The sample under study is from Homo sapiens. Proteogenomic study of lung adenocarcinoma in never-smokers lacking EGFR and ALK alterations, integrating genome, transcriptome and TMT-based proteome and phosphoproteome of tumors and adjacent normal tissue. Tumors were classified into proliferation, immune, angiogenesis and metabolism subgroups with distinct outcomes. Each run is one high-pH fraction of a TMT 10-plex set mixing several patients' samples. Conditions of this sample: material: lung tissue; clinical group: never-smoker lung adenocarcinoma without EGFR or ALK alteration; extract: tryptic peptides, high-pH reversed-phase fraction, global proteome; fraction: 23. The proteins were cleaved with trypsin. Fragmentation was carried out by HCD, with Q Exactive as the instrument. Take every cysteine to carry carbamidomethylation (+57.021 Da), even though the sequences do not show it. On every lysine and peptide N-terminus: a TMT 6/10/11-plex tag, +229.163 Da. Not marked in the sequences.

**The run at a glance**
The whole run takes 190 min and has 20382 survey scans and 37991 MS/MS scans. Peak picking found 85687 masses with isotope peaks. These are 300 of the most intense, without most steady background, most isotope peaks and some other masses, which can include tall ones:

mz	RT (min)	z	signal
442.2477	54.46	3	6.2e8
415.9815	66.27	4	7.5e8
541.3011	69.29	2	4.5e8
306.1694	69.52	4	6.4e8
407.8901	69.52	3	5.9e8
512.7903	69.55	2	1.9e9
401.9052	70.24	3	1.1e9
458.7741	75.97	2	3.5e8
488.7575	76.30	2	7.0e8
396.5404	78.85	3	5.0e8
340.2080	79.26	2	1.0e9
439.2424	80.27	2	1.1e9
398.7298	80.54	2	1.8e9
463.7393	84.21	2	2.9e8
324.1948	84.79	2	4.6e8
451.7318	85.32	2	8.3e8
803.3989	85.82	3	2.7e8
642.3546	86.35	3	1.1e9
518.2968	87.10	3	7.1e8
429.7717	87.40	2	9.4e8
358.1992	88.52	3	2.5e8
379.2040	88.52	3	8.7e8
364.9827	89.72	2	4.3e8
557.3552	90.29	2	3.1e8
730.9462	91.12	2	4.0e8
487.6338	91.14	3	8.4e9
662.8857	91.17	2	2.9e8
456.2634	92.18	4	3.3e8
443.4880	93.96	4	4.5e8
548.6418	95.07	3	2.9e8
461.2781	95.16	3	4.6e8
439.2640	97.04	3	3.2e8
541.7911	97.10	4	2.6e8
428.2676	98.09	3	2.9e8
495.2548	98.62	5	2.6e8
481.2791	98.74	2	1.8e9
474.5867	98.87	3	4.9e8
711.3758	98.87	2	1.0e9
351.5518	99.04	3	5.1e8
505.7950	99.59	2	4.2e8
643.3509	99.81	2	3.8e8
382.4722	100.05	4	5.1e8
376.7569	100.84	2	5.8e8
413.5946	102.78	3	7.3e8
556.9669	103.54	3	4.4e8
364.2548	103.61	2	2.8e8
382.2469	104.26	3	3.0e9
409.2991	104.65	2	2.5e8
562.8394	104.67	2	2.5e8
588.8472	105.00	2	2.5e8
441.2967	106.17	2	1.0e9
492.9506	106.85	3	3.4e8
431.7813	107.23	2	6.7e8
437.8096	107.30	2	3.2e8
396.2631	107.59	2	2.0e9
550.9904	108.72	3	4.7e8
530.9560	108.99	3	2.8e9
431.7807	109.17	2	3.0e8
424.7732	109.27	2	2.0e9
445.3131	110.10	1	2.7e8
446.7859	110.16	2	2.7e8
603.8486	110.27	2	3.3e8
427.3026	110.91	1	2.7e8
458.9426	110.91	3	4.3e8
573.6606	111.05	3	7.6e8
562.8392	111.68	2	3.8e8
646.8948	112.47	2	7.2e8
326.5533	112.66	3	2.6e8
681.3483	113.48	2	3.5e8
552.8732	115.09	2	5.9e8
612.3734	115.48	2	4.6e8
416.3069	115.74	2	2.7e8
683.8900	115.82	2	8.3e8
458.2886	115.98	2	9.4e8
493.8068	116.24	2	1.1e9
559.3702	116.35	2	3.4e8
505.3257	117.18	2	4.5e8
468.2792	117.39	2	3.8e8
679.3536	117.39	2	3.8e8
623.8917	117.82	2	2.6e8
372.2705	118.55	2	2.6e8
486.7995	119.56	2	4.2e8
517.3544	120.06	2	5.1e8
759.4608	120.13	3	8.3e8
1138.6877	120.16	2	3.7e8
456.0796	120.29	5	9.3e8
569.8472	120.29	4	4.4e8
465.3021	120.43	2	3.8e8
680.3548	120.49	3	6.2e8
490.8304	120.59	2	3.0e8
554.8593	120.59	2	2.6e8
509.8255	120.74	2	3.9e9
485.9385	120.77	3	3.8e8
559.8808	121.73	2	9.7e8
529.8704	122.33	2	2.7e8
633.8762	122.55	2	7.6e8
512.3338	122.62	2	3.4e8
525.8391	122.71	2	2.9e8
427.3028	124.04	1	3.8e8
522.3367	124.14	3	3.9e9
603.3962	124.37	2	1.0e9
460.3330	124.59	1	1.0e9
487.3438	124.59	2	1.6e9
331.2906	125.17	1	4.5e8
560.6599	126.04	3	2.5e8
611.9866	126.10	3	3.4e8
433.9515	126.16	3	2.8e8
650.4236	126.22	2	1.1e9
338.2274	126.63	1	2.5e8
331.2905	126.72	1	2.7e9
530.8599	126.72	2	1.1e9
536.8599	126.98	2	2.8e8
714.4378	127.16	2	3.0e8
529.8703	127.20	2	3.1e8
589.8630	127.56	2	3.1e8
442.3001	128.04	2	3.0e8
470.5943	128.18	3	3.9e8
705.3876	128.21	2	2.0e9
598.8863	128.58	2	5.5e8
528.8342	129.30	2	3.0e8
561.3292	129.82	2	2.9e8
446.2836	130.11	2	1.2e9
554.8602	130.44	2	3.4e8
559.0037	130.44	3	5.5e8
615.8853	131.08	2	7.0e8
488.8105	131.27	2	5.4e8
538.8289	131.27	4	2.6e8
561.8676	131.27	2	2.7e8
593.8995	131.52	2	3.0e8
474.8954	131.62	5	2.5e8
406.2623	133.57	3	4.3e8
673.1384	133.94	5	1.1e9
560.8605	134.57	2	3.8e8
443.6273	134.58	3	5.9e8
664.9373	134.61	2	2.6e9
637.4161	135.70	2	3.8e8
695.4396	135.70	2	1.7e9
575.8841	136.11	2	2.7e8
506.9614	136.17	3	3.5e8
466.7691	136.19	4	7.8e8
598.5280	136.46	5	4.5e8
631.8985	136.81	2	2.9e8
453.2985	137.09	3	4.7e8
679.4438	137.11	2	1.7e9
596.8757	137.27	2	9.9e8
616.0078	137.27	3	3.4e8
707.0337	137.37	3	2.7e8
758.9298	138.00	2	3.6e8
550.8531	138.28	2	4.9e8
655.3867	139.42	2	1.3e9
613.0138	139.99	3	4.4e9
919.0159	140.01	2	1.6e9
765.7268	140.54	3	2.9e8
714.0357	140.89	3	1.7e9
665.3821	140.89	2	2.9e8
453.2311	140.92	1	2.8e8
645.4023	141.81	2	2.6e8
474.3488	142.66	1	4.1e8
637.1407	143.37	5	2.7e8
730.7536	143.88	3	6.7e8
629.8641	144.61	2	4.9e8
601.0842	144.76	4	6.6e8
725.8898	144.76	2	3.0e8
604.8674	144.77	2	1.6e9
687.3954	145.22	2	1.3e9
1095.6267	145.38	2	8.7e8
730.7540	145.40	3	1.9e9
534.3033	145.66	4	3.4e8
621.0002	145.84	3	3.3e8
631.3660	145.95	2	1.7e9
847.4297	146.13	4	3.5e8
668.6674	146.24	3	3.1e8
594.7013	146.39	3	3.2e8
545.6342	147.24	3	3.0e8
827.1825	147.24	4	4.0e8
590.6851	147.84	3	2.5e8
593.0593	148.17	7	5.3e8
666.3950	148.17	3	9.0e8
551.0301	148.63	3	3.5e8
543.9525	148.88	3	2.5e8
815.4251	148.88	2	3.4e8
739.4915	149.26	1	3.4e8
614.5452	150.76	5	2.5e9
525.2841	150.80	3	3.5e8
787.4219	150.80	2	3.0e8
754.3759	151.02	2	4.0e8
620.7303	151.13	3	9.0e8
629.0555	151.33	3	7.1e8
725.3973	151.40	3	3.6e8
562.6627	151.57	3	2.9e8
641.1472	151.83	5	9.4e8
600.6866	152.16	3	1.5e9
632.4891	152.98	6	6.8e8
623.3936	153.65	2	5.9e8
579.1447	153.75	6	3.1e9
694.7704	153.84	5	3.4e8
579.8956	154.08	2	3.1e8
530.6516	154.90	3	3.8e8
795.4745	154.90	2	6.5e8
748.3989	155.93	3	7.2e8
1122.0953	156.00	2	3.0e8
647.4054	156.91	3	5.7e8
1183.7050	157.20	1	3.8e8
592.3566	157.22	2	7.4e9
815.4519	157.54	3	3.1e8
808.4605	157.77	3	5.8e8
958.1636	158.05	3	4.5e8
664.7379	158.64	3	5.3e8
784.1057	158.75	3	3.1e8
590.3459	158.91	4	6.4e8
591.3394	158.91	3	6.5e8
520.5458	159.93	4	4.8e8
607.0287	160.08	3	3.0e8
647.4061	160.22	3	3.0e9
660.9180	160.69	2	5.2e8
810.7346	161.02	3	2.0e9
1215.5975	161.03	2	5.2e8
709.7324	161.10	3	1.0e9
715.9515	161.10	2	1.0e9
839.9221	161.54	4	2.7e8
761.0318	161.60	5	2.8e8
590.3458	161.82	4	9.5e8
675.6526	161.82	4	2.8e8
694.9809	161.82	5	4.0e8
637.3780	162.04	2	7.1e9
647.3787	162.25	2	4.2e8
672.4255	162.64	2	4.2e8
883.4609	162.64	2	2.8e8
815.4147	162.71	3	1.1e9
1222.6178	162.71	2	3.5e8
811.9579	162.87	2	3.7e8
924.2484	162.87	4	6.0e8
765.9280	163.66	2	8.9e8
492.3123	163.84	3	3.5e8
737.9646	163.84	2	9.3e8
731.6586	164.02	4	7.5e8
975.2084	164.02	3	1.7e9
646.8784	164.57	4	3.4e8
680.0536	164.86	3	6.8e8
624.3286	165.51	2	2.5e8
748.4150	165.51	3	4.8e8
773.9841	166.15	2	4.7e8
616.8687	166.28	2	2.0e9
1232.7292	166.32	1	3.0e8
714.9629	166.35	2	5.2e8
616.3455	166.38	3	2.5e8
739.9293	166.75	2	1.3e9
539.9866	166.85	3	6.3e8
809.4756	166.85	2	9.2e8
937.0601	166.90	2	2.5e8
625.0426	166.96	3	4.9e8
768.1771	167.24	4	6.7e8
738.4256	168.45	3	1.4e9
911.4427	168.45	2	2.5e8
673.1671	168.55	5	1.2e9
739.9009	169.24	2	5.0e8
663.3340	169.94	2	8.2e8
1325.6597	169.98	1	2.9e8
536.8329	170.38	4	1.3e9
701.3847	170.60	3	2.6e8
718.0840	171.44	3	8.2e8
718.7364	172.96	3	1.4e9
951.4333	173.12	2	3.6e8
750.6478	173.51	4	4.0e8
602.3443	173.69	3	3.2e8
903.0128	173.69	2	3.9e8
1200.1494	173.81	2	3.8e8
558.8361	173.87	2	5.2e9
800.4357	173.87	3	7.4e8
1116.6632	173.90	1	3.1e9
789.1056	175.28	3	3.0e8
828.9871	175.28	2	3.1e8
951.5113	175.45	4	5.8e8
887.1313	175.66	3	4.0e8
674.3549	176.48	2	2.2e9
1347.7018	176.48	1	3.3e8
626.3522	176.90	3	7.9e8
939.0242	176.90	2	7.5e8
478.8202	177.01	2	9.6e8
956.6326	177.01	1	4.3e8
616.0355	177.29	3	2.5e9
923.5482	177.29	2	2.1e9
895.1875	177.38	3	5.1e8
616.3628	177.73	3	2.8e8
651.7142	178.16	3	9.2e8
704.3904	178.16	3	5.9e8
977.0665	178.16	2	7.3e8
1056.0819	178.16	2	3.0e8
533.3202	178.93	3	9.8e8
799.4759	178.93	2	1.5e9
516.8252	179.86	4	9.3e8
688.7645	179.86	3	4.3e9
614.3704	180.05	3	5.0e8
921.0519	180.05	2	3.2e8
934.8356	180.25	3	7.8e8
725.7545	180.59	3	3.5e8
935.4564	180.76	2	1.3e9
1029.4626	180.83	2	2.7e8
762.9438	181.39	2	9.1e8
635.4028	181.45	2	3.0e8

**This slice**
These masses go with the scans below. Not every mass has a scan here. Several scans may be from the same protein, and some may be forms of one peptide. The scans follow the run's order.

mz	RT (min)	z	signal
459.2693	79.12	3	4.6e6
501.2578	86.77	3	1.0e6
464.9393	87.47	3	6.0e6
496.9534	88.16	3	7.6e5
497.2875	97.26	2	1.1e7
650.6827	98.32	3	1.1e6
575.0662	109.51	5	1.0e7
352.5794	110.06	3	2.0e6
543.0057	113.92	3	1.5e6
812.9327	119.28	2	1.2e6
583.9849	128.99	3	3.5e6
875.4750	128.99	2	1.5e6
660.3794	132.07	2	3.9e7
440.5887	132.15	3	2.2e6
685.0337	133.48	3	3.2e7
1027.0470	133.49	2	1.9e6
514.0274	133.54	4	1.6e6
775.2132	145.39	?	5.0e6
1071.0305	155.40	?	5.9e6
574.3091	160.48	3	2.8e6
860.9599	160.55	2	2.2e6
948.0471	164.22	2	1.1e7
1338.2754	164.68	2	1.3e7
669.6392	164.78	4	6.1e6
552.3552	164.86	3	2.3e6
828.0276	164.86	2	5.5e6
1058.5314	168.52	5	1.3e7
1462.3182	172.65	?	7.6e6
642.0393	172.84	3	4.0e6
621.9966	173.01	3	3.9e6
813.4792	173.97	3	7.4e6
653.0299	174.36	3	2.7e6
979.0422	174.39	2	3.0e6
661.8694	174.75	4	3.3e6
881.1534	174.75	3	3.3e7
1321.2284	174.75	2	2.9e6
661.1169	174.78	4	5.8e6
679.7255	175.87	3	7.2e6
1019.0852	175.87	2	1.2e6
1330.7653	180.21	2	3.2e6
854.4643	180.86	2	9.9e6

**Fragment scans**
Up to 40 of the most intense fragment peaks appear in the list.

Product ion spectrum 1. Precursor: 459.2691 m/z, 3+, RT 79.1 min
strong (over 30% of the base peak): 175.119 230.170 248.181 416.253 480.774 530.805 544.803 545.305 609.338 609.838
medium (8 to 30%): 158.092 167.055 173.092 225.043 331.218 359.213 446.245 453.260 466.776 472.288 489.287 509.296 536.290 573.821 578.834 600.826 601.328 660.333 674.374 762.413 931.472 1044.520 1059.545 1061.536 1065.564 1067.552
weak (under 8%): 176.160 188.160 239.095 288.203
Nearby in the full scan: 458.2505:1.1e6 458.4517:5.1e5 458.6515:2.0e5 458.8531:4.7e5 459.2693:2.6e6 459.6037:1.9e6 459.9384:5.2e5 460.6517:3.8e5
Proposed peptides:
#1 EKDEQIR [95%]
From: TATA element modulatory factor (TMF1, P82094)
Annotation: y_1 (175.119); y_2 (288.203); y_4 (545.305); y_5 (660.333); y_6++ (509.296); b_1 (359.213); b_3++ (416.253); b_4++ (480.774); b_5++ (544.803); y_1-NH3 (158.092); b_5-NH3++ (536.290); a_1 (331.218); tag ion (230.170)

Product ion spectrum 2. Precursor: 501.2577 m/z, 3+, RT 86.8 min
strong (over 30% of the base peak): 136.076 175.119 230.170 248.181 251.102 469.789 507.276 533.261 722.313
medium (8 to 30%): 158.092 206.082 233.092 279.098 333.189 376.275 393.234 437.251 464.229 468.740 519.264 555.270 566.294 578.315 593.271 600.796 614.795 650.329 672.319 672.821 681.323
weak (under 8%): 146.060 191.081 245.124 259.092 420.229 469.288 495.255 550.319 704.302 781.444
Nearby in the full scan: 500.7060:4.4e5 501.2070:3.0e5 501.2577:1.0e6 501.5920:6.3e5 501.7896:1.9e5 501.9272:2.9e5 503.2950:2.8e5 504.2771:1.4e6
Proposed peptides:
#1 YNASRDEYVR [99%]
From: TNFAIP3-interacting protein 2 (TNIP2, Q8NFZ5)
Annotation: y_1 (175.119); y_3 (437.251); y_4 (566.294); y_5 (681.323); y_9++ (555.270); b_1 (393.234); b_2 (507.276); b_3 (578.315); b_6++ (468.740); b_7++ (533.261); b_8++ (614.795); y_1-NH3 (158.092); y_3-NH3 (420.229); a_3 (550.319); precursor-H2O+++ (495.255); imm(Y) (136.076); tag ion (230.170)

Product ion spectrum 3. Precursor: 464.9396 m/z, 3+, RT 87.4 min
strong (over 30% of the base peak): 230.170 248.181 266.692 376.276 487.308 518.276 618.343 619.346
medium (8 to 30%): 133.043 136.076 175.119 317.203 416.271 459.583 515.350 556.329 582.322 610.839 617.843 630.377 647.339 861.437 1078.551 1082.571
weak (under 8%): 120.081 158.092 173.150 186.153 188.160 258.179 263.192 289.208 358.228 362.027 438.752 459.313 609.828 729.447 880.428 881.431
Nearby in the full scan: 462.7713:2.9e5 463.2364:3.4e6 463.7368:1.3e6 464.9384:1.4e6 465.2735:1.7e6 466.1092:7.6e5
Proposed peptides:
#1 SVACVDRK [99%]
From: Cartilage acidic protein 1 (CRTAC1, Q9NQ79)
Annotation: y_1 (376.276); y_2++ (266.692); b_1 (317.203); b_2 (416.271); b_3 (487.308); b_4 (647.339); b_6 (861.437); y_2-NH3 (515.350); y_2-NH3++ (258.179); y_3-NH3 (630.377); y_4-NH3 (729.447); a_1 (289.208); a_3 (459.313); a_4 (619.346); imm(C(cam)) (133.043); tag ion (230.170)

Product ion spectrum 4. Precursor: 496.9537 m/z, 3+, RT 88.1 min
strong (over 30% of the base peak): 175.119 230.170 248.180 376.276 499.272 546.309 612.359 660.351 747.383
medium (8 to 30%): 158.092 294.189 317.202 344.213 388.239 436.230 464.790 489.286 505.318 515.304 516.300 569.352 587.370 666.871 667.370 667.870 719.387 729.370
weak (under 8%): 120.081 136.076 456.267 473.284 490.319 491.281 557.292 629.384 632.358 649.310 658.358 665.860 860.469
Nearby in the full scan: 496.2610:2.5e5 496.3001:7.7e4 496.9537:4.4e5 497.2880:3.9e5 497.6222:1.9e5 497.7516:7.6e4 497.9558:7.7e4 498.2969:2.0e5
Proposed peptides:
#1 SATGNSILGQRR [99%]
From: GTPase IMAP family member 1 (GIMAP1, Q8WWP7)
Annotation: y_1 (175.119); y_4 (516.300); y_5 (629.384); b_1 (317.202); b_2 (388.239); b_3 (489.286); b_4 (546.309); b_5 (660.351); b_6 (747.383); b_7 (860.469); y_1-NH3 (158.092); y_4-NH3 (499.272); y_5-NH3 (612.359); b_6-H2O (729.370); a_5 (632.358); a_6 (719.387); precursor-NH3+++ (491.281); tag ion (230.170)

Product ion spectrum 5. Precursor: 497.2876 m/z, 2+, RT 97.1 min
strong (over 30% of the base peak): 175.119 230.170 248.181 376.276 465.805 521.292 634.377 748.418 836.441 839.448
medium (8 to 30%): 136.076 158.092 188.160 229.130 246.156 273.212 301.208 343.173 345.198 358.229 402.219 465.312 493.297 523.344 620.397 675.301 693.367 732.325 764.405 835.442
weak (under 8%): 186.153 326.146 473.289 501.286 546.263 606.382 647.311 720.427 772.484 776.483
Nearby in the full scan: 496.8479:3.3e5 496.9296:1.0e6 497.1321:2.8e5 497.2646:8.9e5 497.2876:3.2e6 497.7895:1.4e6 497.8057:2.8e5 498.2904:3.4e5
Proposed peptides:
#1 AGYLNAR [99%]
From: DCC-interacting protein 13-alpha (APPL1, Q9UKG1)
Annotation: y_1 (175.119); y_2 (246.156); y_6 (693.367); b_1 (301.208); b_2 (358.229); b_3 (521.292); b_4 (634.377); b_5 (748.418); y_1-NH3 (158.092); y_2-NH3 (229.130); y_3-NH3 (343.173); a_1 (273.212); a_3 (493.297); a_4 (606.382); a_5 (720.427); imm(Y) (136.076); tag ion (230.170)

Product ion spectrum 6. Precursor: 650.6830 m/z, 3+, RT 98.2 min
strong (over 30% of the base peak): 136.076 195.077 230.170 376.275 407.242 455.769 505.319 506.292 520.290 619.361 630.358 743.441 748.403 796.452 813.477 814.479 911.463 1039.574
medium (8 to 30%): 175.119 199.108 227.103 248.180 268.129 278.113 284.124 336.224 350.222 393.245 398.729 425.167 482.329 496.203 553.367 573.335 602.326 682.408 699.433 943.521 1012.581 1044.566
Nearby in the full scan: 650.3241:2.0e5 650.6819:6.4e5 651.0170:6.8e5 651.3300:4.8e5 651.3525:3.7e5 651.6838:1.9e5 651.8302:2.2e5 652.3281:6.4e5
Proposed peptides:
#1 RLAENPEYENEK [99%]
From: Interferon-induced helicase C domain-containing protein 1 (IFIH1, Q9BYX4)
Annotation: y_1 (376.275); y_2 (505.319); y_3 (619.361); y_4 (748.403); y_5 (911.463); b_4 (699.433); b_4++ (350.222); b_5 (813.477); b_5++ (407.242); b_6++ (455.769); b_7 (1039.574); b_7++ (520.290); b_2-NH3 (482.329); b_3-NH3 (553.367); b_4-NH3 (682.408); b_5-NH3 (796.452); b_5-NH3++ (398.729); internal PE-CO (199.108); internal PE (227.103); imm(Y) (136.076); tag ion (230.170)

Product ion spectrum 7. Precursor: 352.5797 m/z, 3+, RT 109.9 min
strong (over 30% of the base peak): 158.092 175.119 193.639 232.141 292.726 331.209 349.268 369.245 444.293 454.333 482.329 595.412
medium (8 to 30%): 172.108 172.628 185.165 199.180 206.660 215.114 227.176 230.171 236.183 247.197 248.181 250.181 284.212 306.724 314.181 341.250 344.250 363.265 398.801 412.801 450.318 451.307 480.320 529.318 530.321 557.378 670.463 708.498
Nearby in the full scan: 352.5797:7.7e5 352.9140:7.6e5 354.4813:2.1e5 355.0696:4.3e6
Proposed peptides:
#1 RLILVGR [99%]
From: GTPase IMAP family member 1 (GIMAP1, Q8WWP7)
Annotation: y_1 (175.119); y_2 (232.141); y_3 (331.209); y_4 (444.293); y_5 (557.378); y_6 (670.463); b_1++ (193.639); b_2++ (250.181); b_3++ (306.724); b_4++ (363.265); b_5++ (412.801); y_1-NH3 (158.092); y_2-NH3 (215.114); y_3-NH3 (314.181); b_2-NH3 (482.329); b_3-NH3 (595.412); b_4-NH3 (708.498); internal LI-CO (199.180); internal LI (227.176); tag ion (230.171)

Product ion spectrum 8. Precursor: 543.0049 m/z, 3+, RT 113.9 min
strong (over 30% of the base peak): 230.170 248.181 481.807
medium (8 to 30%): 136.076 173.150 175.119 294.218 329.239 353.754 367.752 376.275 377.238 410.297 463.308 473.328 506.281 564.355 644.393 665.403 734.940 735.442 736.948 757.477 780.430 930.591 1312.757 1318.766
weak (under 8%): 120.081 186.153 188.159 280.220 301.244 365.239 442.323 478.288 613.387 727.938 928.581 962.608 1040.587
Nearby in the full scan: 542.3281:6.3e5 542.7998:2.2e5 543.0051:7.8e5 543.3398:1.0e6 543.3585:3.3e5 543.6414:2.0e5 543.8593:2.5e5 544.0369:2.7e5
Proposed peptides:
#1 KFIDTTSK [99%]
From: Large ribosomal subunit protein uL3 (RPL3, P39023) (or a close relative)
Annotation: y_1 (376.275); y_2 (463.308); y_3 (564.355); y_4 (665.403); y_5 (780.430); y_7 (1040.587); b_1++ (294.218); b_2++ (367.752); b_4 (962.608); b_4++ (481.807); imm(F) (120.081); tag ion (230.170)

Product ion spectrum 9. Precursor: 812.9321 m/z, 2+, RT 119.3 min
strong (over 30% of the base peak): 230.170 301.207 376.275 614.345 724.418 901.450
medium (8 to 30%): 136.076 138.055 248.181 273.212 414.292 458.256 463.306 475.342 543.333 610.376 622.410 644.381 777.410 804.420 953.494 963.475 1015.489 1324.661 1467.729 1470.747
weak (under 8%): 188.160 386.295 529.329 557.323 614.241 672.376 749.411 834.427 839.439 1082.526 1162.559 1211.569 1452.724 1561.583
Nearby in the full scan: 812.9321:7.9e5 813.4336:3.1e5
Proposed peptides:
#1 AIEENN[Deamidated]NFSK [50%]
#2 ALEENN[Deamidated]NFSK [50%]
From: Stathmin (STMN1, P16949) (or a close relative)
Annotation (first sequence): y_1 (376.275); y_2 (463.306); y_3 (610.376); y_4 (724.418); y_5 (839.439); y_6 (953.494); y_7 (1082.526); y_8 (1211.569); y_9 (1324.661); b_1 (301.207); b_2 (414.292); b_3 (543.333); b_4 (672.376); b_6 (901.450); b_7 (1015.489); b_8 (1162.559); a_1 (273.212); a_2 (386.295); a_4 (644.381); precursor-NH3++ (804.420); tag ion (230.170)

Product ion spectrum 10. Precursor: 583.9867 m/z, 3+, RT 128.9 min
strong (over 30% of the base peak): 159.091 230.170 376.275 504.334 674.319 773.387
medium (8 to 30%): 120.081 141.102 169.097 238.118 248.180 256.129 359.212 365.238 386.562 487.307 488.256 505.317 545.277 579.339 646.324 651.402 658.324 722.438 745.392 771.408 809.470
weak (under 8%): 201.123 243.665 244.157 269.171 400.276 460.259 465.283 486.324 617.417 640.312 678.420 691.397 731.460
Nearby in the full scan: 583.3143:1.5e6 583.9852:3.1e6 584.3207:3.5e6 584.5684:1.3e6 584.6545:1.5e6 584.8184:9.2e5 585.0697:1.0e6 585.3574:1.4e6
Proposed peptides:
#1 EEGEVPASAFQK [99%]
From: Caveolae-associated protein 3 (CAVIN3, Q969G5)
Annotation: y_1 (376.275); y_2 (504.334); y_3 (651.402); y_4 (722.438); y_5 (809.470); b_1 (359.212); b_2 (488.256); b_3 (545.277); b_4 (674.319); b_5 (773.387); y_2-H2O (486.324); y_2-NH3 (487.307); y_2-NH3++ (244.157); a_2 (460.259); a_4 (646.324); a_5 (745.392); internal PA-CO (141.102); internal PA (169.097); internal PAS-H2O (238.118); internal PAS (256.129); imm(F) (120.081); tag ion (230.170)

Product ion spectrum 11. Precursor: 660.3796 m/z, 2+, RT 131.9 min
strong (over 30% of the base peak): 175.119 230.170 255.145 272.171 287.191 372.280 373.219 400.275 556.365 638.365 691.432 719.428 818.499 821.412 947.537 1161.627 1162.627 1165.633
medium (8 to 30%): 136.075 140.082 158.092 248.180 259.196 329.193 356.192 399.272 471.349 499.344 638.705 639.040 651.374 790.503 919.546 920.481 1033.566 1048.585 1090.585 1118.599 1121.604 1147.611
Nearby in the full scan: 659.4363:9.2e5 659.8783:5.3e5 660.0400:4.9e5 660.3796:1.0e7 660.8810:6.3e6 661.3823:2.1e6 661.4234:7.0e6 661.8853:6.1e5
Proposed peptides:
#1 GIVGYVETPR [99%]
From: Large ribosomal subunit protein uL3 (RPL3, P39023)
Annotation: y_1 (175.119); y_2 (272.171); y_3 (373.219); y_7 (821.412); y_8 (920.481); y_9 (1033.566); b_1 (287.191); b_2 (400.275); b_3 (499.344); b_4 (556.365); b_5 (719.428); b_6 (818.499); b_7 (947.537); b_8 (1048.585); y_1-NH3 (158.092); y_2-NH3 (255.145); y_3-NH3 (356.192); a_1 (259.196); a_2 (372.280); a_3 (471.349); a_5 (691.432); a_6 (790.503); a_7 (919.546); precursor-H2O++ (651.374); imm(Y) (136.075); tag ion (230.170)

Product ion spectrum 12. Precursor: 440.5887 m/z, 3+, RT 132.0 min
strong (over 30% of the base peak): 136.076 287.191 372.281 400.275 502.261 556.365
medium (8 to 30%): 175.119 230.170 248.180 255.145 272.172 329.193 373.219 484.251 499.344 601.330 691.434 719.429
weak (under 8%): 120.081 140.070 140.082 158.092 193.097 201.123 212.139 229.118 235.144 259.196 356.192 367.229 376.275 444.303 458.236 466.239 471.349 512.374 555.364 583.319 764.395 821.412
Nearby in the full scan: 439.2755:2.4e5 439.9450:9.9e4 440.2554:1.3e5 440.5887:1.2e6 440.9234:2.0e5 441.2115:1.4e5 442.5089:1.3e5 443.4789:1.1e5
Same neutral mass as scan 11, in a different charge state and at about the same time. Shared peaks include that scan's b_2, b_3, b_4, b_5, y_1, y_2, y_3 and y_7.
Proposed peptides:
#1 GIVGYVETPR [99%]
From: Large ribosomal subunit protein uL3 (RPL3, P39023)
Annotation: y_1 (175.119); y_2 (272.172); y_3 (373.219); y_4 (502.261); y_5 (601.330); y_6 (764.395); y_7 (821.412); b_1 (287.191); b_2 (400.275); b_3 (499.344); b_4 (556.365); b_5 (719.429); y_1-NH3 (158.092); y_2-NH3 (255.145); y_3-NH3 (356.192); y_4-H2O (484.251); y_5-H2O (583.319); a_1 (259.196); a_2 (372.281); a_3 (471.349); a_5 (691.434); internal VE-CO (201.123); internal VE (229.118); imm(Y) (136.076); tag ion (230.170)

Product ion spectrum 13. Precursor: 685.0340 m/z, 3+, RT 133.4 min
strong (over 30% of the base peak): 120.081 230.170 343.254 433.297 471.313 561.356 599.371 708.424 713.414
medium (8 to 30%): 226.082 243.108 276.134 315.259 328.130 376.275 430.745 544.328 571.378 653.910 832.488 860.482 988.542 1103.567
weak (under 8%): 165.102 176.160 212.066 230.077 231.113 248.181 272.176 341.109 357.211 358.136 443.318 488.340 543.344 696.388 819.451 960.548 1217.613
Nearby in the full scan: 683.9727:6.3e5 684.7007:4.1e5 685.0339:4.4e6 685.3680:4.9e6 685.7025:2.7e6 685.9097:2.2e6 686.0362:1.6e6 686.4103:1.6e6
Proposed peptides:
#1 LQQNFQDNQFQGK [99%]
From: Neutrophil gelatinase-associated lipocalin (LCN2, P80188)
Annotation: y_1 (376.275); y_2 (433.297); y_3 (561.356); y_4 (708.424); b_1 (343.254); b_2 (471.313); b_3 (599.371); b_4 (713.414); b_5 (860.482); b_6 (988.542); b_7 (1103.567); b_8 (1217.613); y_3-H2O (543.344); y_3-NH3 (544.328); y_5-NH3 (819.451); b_4-NH3 (696.388); a_1 (315.259); a_2 (443.318); a_3 (571.378); a_5 (832.488); a_6 (960.548); internal DN (230.077); internal QN (243.108); internal FQ (276.134); internal QDN (358.136); imm(F) (120.081); tag ion (230.170)

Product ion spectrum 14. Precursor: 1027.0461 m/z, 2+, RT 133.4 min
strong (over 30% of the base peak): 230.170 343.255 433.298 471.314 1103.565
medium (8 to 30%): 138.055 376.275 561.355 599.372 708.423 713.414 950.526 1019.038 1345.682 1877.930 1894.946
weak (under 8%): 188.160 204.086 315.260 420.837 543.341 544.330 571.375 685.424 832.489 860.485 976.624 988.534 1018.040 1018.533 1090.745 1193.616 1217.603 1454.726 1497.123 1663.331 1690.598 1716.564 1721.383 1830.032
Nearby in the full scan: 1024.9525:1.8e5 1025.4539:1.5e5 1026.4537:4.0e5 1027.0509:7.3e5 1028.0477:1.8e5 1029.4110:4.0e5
The same neutral mass as scan 13, at another charge and at about the same time. Recurring here: that scan's b_5, b_6, b_7, b_8, y_1, y_2, y_3 and y_4.
Proposed peptides:
#1 LQQNFQDNQFQGK [99%]
From: Neutrophil gelatinase-associated lipocalin (LCN2, P80188)
Annotation: y_1 (376.275); y_2 (433.298); y_3 (561.355); y_4 (708.423); y_6 (950.526); y_8 (1193.616); y_10 (1454.726); b_1 (343.255); b_2 (471.314); b_3 (599.372); b_4 (713.414); b_5 (860.485); b_6 (988.534); b_7 (1103.565); b_8 (1217.603); b_9 (1345.682); y_3-NH3 (544.330); a_1 (315.260); a_3 (571.375); a_4 (685.424); a_5 (832.489); precursor-H2O++ (1018.040); precursor-NH3++ (1018.533); tag ion (230.170); precursor-NH3++ iso1 (1019.038)

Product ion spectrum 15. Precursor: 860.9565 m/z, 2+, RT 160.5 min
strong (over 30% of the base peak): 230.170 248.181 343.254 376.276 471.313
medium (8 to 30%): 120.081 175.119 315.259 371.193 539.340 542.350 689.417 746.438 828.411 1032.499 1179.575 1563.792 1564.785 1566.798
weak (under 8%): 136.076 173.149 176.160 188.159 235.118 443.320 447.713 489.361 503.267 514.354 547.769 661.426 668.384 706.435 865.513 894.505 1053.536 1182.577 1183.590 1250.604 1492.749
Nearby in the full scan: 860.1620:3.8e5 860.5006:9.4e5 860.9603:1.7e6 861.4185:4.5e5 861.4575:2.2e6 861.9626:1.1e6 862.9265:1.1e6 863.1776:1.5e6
Proposed peptides:
#1 LQAFGFCEYK [99%]
From: RNA-binding protein 25 (RBM25, P49756)
Annotation: y_1 (376.276); y_2 (539.340); y_3 (668.384); y_4 (828.411); y_6 (1032.499); y_7 (1179.575); y_8 (1250.604); b_1 (343.254); b_2 (471.313); b_3 (542.350); b_4 (689.417); b_5 (746.438); b_7 (1053.536); b_8 (1182.577); a_1 (315.259); a_2 (443.320); a_3 (514.354); a_4 (661.426); imm(F) (120.081); imm(Y) (136.076); tag ion (230.170); b_8 iso1 (1183.590)

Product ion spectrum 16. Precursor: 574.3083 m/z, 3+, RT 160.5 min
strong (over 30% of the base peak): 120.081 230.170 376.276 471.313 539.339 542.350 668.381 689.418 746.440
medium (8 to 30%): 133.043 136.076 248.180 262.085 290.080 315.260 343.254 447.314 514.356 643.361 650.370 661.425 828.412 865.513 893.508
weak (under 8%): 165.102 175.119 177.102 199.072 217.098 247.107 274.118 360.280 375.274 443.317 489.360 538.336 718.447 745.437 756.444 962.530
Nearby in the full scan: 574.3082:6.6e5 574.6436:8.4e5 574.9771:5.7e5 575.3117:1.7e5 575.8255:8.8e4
Same neutral mass as scan 15, in a different charge state and at about the same time. Recurring here: that scan's b_2, b_3, b_4, b_5, y_1, y_2, y_3 and y_4.
Proposed peptides:
#1 LQAFGFCEYK [99%]
From: RNA-binding protein 25 (RBM25, P49756)
Annotation: y_1 (376.276); y_2 (539.339); y_3 (668.381); y_4 (828.412); b_1 (343.254); b_2 (471.313); b_3 (542.350); b_4 (689.418); b_5 (746.440); b_6 (893.508); y_3-H2O (650.370); a_1 (315.260); a_2 (443.317); a_3 (514.356); a_4 (661.425); a_5 (718.447); a_6 (865.513); internal CE-CO (262.085); internal CE (290.080); imm(F) (120.081); imm(C(cam)) (133.043); imm(Y) (136.076); tag ion (230.170)

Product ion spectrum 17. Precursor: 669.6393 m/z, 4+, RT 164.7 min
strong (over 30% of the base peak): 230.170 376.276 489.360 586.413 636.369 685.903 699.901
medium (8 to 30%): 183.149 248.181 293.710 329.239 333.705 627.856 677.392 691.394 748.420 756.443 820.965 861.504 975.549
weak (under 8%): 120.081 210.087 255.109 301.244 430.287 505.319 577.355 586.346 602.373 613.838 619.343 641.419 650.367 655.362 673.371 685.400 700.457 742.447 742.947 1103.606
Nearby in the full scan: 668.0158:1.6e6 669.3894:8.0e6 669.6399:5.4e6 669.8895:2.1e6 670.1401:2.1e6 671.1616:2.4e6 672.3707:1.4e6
Proposed peptides:
#1 VTFNGLNQM[Oxidation]IVIELGTNPLK [90%]
From: Decorin (DCN, P07585)
Annotation: y_1 (376.276); y_2 (489.360); y_3 (586.413); y_3++ (293.710); y_4 (700.457); b_1 (329.239); b_2 (430.287); b_3 (577.355); b_4 (691.394); b_5 (748.420); b_6 (861.504); b_7 (975.549); b_8 (1103.606); a_1 (301.244); imm(F) (120.081); tag ion (230.170)

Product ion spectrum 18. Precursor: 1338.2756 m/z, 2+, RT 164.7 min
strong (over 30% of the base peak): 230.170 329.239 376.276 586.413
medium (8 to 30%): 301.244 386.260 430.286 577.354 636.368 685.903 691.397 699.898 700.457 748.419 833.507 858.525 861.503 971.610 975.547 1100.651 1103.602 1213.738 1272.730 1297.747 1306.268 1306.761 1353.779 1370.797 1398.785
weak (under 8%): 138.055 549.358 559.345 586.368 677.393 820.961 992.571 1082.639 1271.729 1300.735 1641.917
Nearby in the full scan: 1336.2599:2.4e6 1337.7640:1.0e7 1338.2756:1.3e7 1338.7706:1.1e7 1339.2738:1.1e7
The same neutral mass as scan 17, at another charge and at about the same time. The peaks in common include that scan's b_4, b_5, b_6, b_7, b_8, y_1, y_3 and y_4.
Proposed peptides:
#1 VTFNGLNQM[Oxidation]IVIELGTNPLK [90%]
From: Decorin (DCN, P07585)
Annotation: y_1 (376.276); y_3 (586.413); y_4 (700.457); y_6 (858.525); y_7 (971.610); y_8 (1100.651); y_9 (1213.738); b_1 (329.239); b_2 (430.286); b_3 (577.354); b_4 (691.397); b_5 (748.419); b_6 (861.503); b_7 (975.547); b_8 (1103.602); y_8-H2O (1082.639); b_3-H2O (559.345); b_11-CH4SO (1398.785); a_1 (301.244); a_3 (549.358); a_6 (833.507); precursor-CH4SO++ (1306.268); tag ion (230.170); precursor-CH4SO++ iso1 (1306.761)

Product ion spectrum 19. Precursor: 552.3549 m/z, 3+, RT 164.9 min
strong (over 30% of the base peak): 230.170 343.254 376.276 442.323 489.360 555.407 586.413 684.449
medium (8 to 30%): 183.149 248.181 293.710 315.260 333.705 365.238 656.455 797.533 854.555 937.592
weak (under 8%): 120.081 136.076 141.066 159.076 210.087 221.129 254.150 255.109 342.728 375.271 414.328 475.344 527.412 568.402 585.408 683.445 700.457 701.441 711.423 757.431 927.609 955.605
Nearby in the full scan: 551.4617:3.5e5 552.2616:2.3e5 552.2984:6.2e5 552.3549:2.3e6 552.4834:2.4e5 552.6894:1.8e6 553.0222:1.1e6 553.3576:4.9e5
Against scan 17, the neutral mass is about 1020.49 Da lighter. Recurring here: scan 17's y_1, y_2, y_3, y_3++ and y_4.
Proposed peptides:
#1 IVIELGTNPLK [99%]
From: Decorin (DCN, P07585)
Annotation: y_1 (376.276); y_2 (489.360); y_3 (586.413); y_3++ (293.710); y_4 (700.457); b_1 (343.254); b_2 (442.323); b_3 (555.407); b_4 (684.449); b_5 (797.533); b_6 (854.555); b_7 (955.605); y_3-H2O (568.402); b_7-H2O (937.592); a_1 (315.260); a_2 (414.328); a_3 (527.412); a_4 (656.455); a_7 (927.609); internal GT-H2O (141.066); internal GT (159.076); tag ion (230.170)

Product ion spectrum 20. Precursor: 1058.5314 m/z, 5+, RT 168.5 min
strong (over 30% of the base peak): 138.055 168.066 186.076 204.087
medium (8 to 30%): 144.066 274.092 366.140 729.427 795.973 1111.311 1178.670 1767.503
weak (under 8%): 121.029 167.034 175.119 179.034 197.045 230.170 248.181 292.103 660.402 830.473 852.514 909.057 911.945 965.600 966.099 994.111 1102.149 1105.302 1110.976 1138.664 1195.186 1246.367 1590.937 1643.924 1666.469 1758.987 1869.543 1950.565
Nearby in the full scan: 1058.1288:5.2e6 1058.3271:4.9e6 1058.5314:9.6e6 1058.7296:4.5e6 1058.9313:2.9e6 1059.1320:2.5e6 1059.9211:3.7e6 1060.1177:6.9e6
Proposed peptides: no reliable match

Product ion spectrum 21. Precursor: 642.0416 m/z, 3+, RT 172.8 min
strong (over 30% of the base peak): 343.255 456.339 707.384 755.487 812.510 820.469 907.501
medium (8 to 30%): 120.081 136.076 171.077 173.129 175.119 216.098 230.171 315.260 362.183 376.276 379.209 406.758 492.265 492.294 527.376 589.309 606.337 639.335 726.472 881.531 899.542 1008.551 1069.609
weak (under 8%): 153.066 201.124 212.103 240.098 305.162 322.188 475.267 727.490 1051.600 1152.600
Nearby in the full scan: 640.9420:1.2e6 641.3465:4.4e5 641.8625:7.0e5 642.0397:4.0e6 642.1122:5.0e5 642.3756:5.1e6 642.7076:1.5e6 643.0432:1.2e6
Proposed peptides:
#1 FDFPVSYLPGPVK [25%]
#2 LLQAPELETRVQAAR [20%]
#3 something else [55%]
From: Sphingomyelin phosphodiesterase 4 (SMPD4, Q9NXE4), if the peptide is right
Annotation (first sequence): y_1 (376.276); y_5 (726.472); b_2 (492.265); b_3 (639.335); imm(F) (120.081); imm(Y) (136.076); tag ion (230.171)

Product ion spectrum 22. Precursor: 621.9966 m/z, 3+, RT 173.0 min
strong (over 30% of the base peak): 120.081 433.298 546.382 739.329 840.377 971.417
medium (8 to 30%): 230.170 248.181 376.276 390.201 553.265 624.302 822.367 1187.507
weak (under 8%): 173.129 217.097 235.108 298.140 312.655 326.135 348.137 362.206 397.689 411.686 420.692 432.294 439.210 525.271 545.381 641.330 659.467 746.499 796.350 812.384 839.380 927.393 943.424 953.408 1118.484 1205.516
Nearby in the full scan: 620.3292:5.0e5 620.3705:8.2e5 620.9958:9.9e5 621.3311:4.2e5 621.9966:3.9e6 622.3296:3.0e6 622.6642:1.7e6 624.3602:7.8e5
Proposed peptides:
#1 CYADTMFSLLGK [99%]
From: Thiopurine S-methyltransferase (TPMT, P51580)
Annotation: y_1 (376.276); y_2 (433.298); y_3 (546.382); y_4 (659.467); y_5 (746.499); b_1 (390.201); b_2 (553.265); b_3 (624.302); b_4 (739.329); b_5 (840.377); b_6 (971.417); b_7 (1118.484); b_8 (1205.516); b_5-H2O (822.367); b_6-H2O (953.408); b_8-H2O (1187.507); a_1 (362.206); a_2 (525.271); a_5 (812.384); a_6 (943.424); internal YA (235.108); imm(F) (120.081); tag ion (230.170)

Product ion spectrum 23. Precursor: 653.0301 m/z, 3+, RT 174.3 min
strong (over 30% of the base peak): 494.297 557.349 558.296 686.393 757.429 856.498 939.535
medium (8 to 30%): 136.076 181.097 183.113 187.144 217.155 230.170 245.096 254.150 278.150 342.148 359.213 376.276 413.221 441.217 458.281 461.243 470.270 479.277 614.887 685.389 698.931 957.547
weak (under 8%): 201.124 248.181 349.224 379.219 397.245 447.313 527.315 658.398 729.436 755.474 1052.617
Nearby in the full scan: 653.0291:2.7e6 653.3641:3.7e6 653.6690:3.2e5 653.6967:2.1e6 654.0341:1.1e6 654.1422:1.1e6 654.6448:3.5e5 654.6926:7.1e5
Proposed peptides:
#1 EVVEAVTIVETPPM[Oxidation]VV [75%]
#2 EVVEAVTIVETPP[Oxidation]MVV [20%]
From: Large ribosomal subunit protein uL3 (RPL3, P39023)
Annotation (first sequence): y_2 (217.155); y_4 (461.243); y_5 (558.296); b_1 (359.213); b_2 (458.281); b_3 (557.349); b_4 (686.393); b_5 (757.429); b_6 (856.498); b_7 (957.547); y_4-CH4SO (397.245); y_5-CH4SO (494.297); b_7-H2O (939.535); b_8-H2O (1052.617); a_4 (658.398); a_5 (729.436); internal VT-H2O (183.113); internal VT (201.124); internal PM[Oxidation] (245.096); internal PPM[Oxidation] (342.148); internal PPM[Oxidation]V (441.217); tag ion (230.170)

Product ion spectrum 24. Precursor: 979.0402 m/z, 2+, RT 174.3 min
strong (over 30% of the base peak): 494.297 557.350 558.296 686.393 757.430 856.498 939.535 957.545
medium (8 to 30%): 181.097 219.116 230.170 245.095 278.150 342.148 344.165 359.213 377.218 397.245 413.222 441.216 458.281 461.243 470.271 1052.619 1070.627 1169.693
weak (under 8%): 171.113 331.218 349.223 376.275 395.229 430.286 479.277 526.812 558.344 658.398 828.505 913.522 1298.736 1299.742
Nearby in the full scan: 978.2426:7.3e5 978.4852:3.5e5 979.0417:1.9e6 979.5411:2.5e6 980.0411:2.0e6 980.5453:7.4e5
Proposed peptides:
#1 EVVEAVTIVETPPM[Oxidation]VV [85%]
#2 EVVEAVTIVETPP[Oxidation]MVV [15%]
From: Large ribosomal subunit protein uL3 (RPL3, P39023)
Annotation (first sequence): y_4 (461.243); y_5 (558.296); b_1 (359.213); b_2 (458.281); b_3 (557.350); b_4 (686.393); b_5 (757.430); b_6 (856.498); b_7 (957.545); b_8 (1070.627); b_9 (1169.693); b_10 (1298.736); y_4-CH4SO (397.245); y_5-CH4SO (494.297); b_7-H2O (939.535); b_8-H2O (1052.619); a_1 (331.218); a_2 (430.286); a_4 (658.398); a_6 (828.505); internal AV (171.113); internal PM[Oxidation] (245.095); internal PPM[Oxidation] (342.148); internal PM[Oxidation]V (344.165); internal PPM[Oxidation]V (441.216); tag ion (230.170)

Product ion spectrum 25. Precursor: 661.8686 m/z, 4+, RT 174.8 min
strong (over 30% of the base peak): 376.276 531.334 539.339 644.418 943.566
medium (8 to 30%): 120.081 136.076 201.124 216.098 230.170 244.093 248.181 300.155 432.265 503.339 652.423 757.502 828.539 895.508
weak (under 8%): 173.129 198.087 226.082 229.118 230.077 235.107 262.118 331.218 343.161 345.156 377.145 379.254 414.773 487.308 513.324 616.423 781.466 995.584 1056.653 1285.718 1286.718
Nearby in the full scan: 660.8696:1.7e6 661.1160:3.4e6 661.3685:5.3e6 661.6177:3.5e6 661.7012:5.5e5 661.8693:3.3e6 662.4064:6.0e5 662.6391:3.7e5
Proposed peptides:
#1 TTVLLADINDFNTVNEIYK selected as M+3 [95%]
From: 2-iminobutanoate/2-iminopropanoate deaminase (RIDA, P52758)
Annotation: y_1 (376.276); y_2 (539.339); y_3 (652.423); y_4 (781.466); y_5 (895.508); b_1 (331.218); b_2 (432.265); b_3 (531.334); b_4 (644.418); b_5 (757.502); b_6 (828.539); b_7 (943.566); b_8 (1056.653); b_10 (1285.718); b_3-H2O (513.324); a_3 (503.339); a_4 (616.423); internal TV-CO (173.129); internal NT-H2O (198.087); internal TV (201.124); internal NT (216.098); internal NE-H2O (226.082); internal DI (229.118); internal ND (230.077); internal NE (244.093); internal FN (262.118); internal LAD (300.155); internal DIN (343.161); internal NDF (377.145); imm(F) (120.081); imm(Y) (136.076); tag ion (230.170); b_10 iso1 (1286.718)

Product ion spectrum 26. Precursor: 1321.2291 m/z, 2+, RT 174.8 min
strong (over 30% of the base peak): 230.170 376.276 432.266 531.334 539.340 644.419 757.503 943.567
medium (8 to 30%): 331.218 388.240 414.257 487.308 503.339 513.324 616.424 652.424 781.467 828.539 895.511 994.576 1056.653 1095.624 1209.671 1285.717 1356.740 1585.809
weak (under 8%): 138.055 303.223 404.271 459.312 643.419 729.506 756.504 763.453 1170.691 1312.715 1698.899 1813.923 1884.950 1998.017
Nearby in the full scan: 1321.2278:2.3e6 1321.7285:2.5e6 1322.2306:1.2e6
Proposed peptides:
#1 TTVLLADINDFNTVNEIYK [99%]
From: 2-iminobutanoate/2-iminopropanoate deaminase (RIDA, P52758)
Annotation: y_1 (376.276); y_2 (539.340); y_3 (652.424); y_4 (781.467); y_5 (895.511); y_6 (994.576); y_7 (1095.624); y_8 (1209.671); y_9 (1356.740); y_11 (1585.809); y_12 (1698.899); y_13 (1813.923); y_14 (1884.950); b_1 (331.218); b_2 (432.266); b_3 (531.334); b_4 (644.419); b_5 (757.503); b_6 (828.539); b_7 (943.567); b_8 (1056.653); b_9 (1170.691); b_10 (1285.717); y_4-H2O (763.453); b_2-H2O (414.257); b_3-H2O (513.324); a_1 (303.223); a_2 (404.271); a_3 (503.339); a_4 (616.424); a_5 (729.506); precursor-NH3++ (1312.715); tag ion (230.170)

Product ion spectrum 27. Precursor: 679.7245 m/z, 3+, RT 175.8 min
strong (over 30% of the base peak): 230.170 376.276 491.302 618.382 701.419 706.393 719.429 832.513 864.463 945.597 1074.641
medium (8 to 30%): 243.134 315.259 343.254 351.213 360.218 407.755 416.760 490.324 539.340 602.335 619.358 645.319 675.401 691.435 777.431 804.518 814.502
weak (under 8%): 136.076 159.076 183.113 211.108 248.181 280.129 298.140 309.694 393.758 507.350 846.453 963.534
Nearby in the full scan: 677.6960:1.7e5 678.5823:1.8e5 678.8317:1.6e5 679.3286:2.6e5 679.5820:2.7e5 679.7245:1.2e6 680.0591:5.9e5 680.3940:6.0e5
Proposed peptides:
#1 IFQTLLEVSASQDK [99%]
From: DENN domain-containing protein 11 (DENND11, A4D1U4)
Annotation: y_1 (376.276); y_2 (491.302); y_3 (619.358); y_4 (706.393); y_5 (777.431); y_6 (864.463); y_7 (963.534); b_1 (343.254); b_2 (490.324); b_3 (618.382); b_4 (719.429); b_5 (832.513); b_6 (945.597); b_7 (1074.641); y_3-NH3 (602.335); y_6-H2O (846.453); b_4-H2O (701.419); b_5-H2O (814.502); a_1 (315.259); a_4 (691.435); a_5 (804.518); internal SA (159.076); internal LE (243.134); tag ion (230.170)

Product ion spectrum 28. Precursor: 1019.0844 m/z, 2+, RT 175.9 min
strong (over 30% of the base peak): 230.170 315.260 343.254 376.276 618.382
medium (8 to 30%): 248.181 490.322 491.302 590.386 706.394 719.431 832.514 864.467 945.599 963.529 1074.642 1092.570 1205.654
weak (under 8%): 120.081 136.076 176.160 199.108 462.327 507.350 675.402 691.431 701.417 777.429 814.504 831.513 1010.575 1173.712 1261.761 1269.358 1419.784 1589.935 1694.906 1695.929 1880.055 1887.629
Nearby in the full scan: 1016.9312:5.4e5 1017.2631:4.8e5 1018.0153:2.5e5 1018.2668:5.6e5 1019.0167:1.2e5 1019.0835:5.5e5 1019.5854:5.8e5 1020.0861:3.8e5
The same neutral mass as scan 27, in a different charge state and at about the same time. The peaks in common include scan 27's b_6, b_7, y_1, y_2, y_4, y_5, y_6 and y_7.
Proposed peptides:
#1 IFQTLLEVSASQDK [99%]
From: DENN domain-containing protein 11 (DENND11, A4D1U4)
Annotation: y_1 (376.276); y_2 (491.302); y_4 (706.394); y_5 (777.429); y_6 (864.467); y_7 (963.529); y_8 (1092.570); y_9 (1205.654); y_11 (1419.784); y_13 (1694.906); b_1 (343.254); b_2 (490.322); b_3 (618.382); b_4 (719.431); b_5 (832.514); b_6 (945.599); b_7 (1074.642); b_8 (1173.712); b_4-H2O (701.417); b_5-H2O (814.504); a_1 (315.260); a_2 (462.327); a_3 (590.386); a_4 (691.431); precursor-NH3++ (1010.575); imm(F) (120.081); tag ion (230.170)

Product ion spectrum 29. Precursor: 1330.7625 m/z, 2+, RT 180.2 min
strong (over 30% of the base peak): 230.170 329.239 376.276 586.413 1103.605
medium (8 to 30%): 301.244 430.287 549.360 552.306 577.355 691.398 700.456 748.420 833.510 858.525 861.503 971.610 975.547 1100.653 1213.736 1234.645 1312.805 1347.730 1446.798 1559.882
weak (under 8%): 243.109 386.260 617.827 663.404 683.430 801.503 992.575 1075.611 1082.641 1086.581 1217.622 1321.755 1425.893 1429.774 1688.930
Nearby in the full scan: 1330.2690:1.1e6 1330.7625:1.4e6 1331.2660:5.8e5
Proposed peptides:
#1 VTFNGLNQMIVIELGTNPLK selected as M+1 [99%]
From: Decorin (DCN, P07585)
Annotation: y_1 (376.276); y_3 (586.413); y_4 (700.456); y_5 (801.503); y_6 (858.525); y_7 (971.610); y_8 (1100.653); y_9 (1213.736); y_10 (1312.805); y_11 (1425.893); b_1 (329.239); b_2 (430.287); b_3 (577.355); b_4 (691.398); b_5 (748.420); b_6 (861.503); b_7 (975.547); b_8 (1103.605); b_9 (1234.645); b_10 (1347.730); b_11 (1446.798); b_12 (1559.882); b_13 (1688.930); y_4-NH3 (683.430); y_8-H2O (1082.641); b_8-NH3 (1086.581); b_9-NH3 (1217.622); b_11-NH3 (1429.774); a_1 (301.244); a_3 (549.360); a_4 (663.404); a_6 (833.510); a_8 (1075.611); precursor-NH3++ (1321.755); internal NQ (243.109); tag ion (230.170)

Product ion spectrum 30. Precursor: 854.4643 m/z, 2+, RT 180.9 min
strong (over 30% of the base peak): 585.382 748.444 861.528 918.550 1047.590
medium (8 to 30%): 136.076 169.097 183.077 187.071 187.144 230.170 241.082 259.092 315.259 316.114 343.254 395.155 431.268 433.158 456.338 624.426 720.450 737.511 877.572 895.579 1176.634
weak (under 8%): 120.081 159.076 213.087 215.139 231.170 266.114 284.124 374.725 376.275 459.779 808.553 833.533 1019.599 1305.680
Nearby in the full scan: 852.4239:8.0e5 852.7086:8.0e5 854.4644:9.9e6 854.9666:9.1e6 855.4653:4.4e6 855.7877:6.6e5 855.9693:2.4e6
Proposed peptides:
#1 IIEYIGEEEATLV [99%]
From: RNA-binding protein 25 (RBM25, P49756)
Annotation: y_2 (231.170); b_1 (343.254); b_2 (456.338); b_3 (585.382); b_4 (748.444); b_5 (861.528); b_6 (918.550); b_7 (1047.590); b_8 (1176.634); b_9 (1305.680); a_1 (315.259); a_4 (720.450); a_5 (833.533); a_7 (1019.599); internal GE-CO (159.076); internal GE (187.071); internal TL-CO (187.144); internal TL (215.139); internal EE-H2O (241.082); internal EE (259.092); internal GEE (316.114); imm(Y) (136.076); tag ion (230.170)

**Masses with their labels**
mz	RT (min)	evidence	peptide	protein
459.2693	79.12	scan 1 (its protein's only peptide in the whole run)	EKDEQIR	TMF1 (rests on one peptide)
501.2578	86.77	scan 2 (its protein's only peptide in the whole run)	YNASRDEYVR	TNIP2 (rests on one peptide)
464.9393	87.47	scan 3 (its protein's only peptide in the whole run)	SVACVDRK	CRTAC1 (rests on one peptide)
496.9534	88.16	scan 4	SATGNSILGQRR	GIMAP1
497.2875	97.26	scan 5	AGYLNAR	APPL1
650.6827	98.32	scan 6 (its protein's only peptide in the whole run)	RLAENPEYENEK	IFIH1 (rests on one peptide)
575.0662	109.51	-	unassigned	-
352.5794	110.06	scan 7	RLILVGR	GIMAP1
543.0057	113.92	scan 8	KFIDTTSK	RPL3 (or a close relative)
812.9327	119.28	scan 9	AIEENN[Deamidated]NFSK (I or L uncertain)	STMN1 (or a close relative)
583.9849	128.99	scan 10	EEGEVPASAFQK	CAVIN3
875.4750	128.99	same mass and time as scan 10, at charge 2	EEGEVPASAFQK	CAVIN3
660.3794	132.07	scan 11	GIVGYVETPR	RPL3
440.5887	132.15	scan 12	GIVGYVETPR	RPL3
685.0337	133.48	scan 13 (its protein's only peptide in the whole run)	LQQNFQDNQFQGK	LCN2 (rests on one peptide)
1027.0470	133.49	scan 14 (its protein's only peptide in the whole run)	LQQNFQDNQFQGK	LCN2 (rests on one peptide)
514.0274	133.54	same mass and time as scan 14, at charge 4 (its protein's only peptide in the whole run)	LQQNFQDNQFQGK	LCN2 (rests on one peptide)
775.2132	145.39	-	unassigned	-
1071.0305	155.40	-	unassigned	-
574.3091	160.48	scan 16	LQAFGFCEYK	RBM25
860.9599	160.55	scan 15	LQAFGFCEYK	RBM25
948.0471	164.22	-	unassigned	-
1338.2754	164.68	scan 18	VTFNGLNQM[Oxidation]IVIELGTNPLK	DCN
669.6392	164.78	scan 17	VTFNGLNQM[Oxidation]IVIELGTNPLK	DCN
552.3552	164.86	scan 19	IVIELGTNPLK	DCN
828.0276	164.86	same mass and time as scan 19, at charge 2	IVIELGTNPLK	DCN
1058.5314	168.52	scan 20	unassigned	-
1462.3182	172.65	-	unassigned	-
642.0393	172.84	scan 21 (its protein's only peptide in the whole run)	FDFPVSYLPGPVK (only a guess)	SMPD4, if the peptide is right (rests on one peptide)
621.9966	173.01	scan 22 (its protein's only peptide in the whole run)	CYADTMFSLLGK	TPMT (rests on one peptide)
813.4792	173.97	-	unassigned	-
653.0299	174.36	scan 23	EVVEAVTIVETPPM[Oxidation]VV (site uncertain)	RPL3
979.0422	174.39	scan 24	EVVEAVTIVETPPM[Oxidation]VV (site uncertain)	RPL3
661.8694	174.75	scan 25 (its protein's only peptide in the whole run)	TTVLLADINDFNTVNEIYK selected as M+3	RIDA (rests on one peptide)
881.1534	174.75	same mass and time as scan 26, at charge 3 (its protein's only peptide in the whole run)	TTVLLADINDFNTVNEIYK	RIDA (rests on one peptide)
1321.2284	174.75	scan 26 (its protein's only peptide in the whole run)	TTVLLADINDFNTVNEIYK	RIDA (rests on one peptide)
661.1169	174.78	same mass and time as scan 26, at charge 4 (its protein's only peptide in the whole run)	TTVLLADINDFNTVNEIYK	RIDA (rests on one peptide)
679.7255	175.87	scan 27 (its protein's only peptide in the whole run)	IFQTLLEVSASQDK	DENND11 (rests on one peptide)
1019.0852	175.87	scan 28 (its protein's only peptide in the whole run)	IFQTLLEVSASQDK	DENND11 (rests on one peptide)
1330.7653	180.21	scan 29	VTFNGLNQMIVIELGTNPLK selected as M+1	DCN
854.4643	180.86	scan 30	IIEYIGEEEATLV	RBM25

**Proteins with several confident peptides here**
- Scans 4 and 7: 2 peptides of GTPase IMAP family member 1 (GIMAP1, Q8WWP7). These scans cover residues 29-35 and 41-52 of its 306 residues.
- Scans 8, 11, 12, 23 and 24: 3 peptides of Large ribosomal subunit protein uL3 (RPL3, P39023). These scans cover residues 71-86, 88-97 and 366-373 of its 403 residues. 1 of the peptides could also come from a close relative.
- Scans 15, 16 and 30: 2 peptides of RNA-binding protein 25 (RBM25, P49756). These scans cover residues 126-135 and 779-791 of its 843 residues.
- Scans 17, 18, 19 and 29: 2 peptides of Decorin (DCN, P07585). These scans cover residues 168-187 of its 359 residues.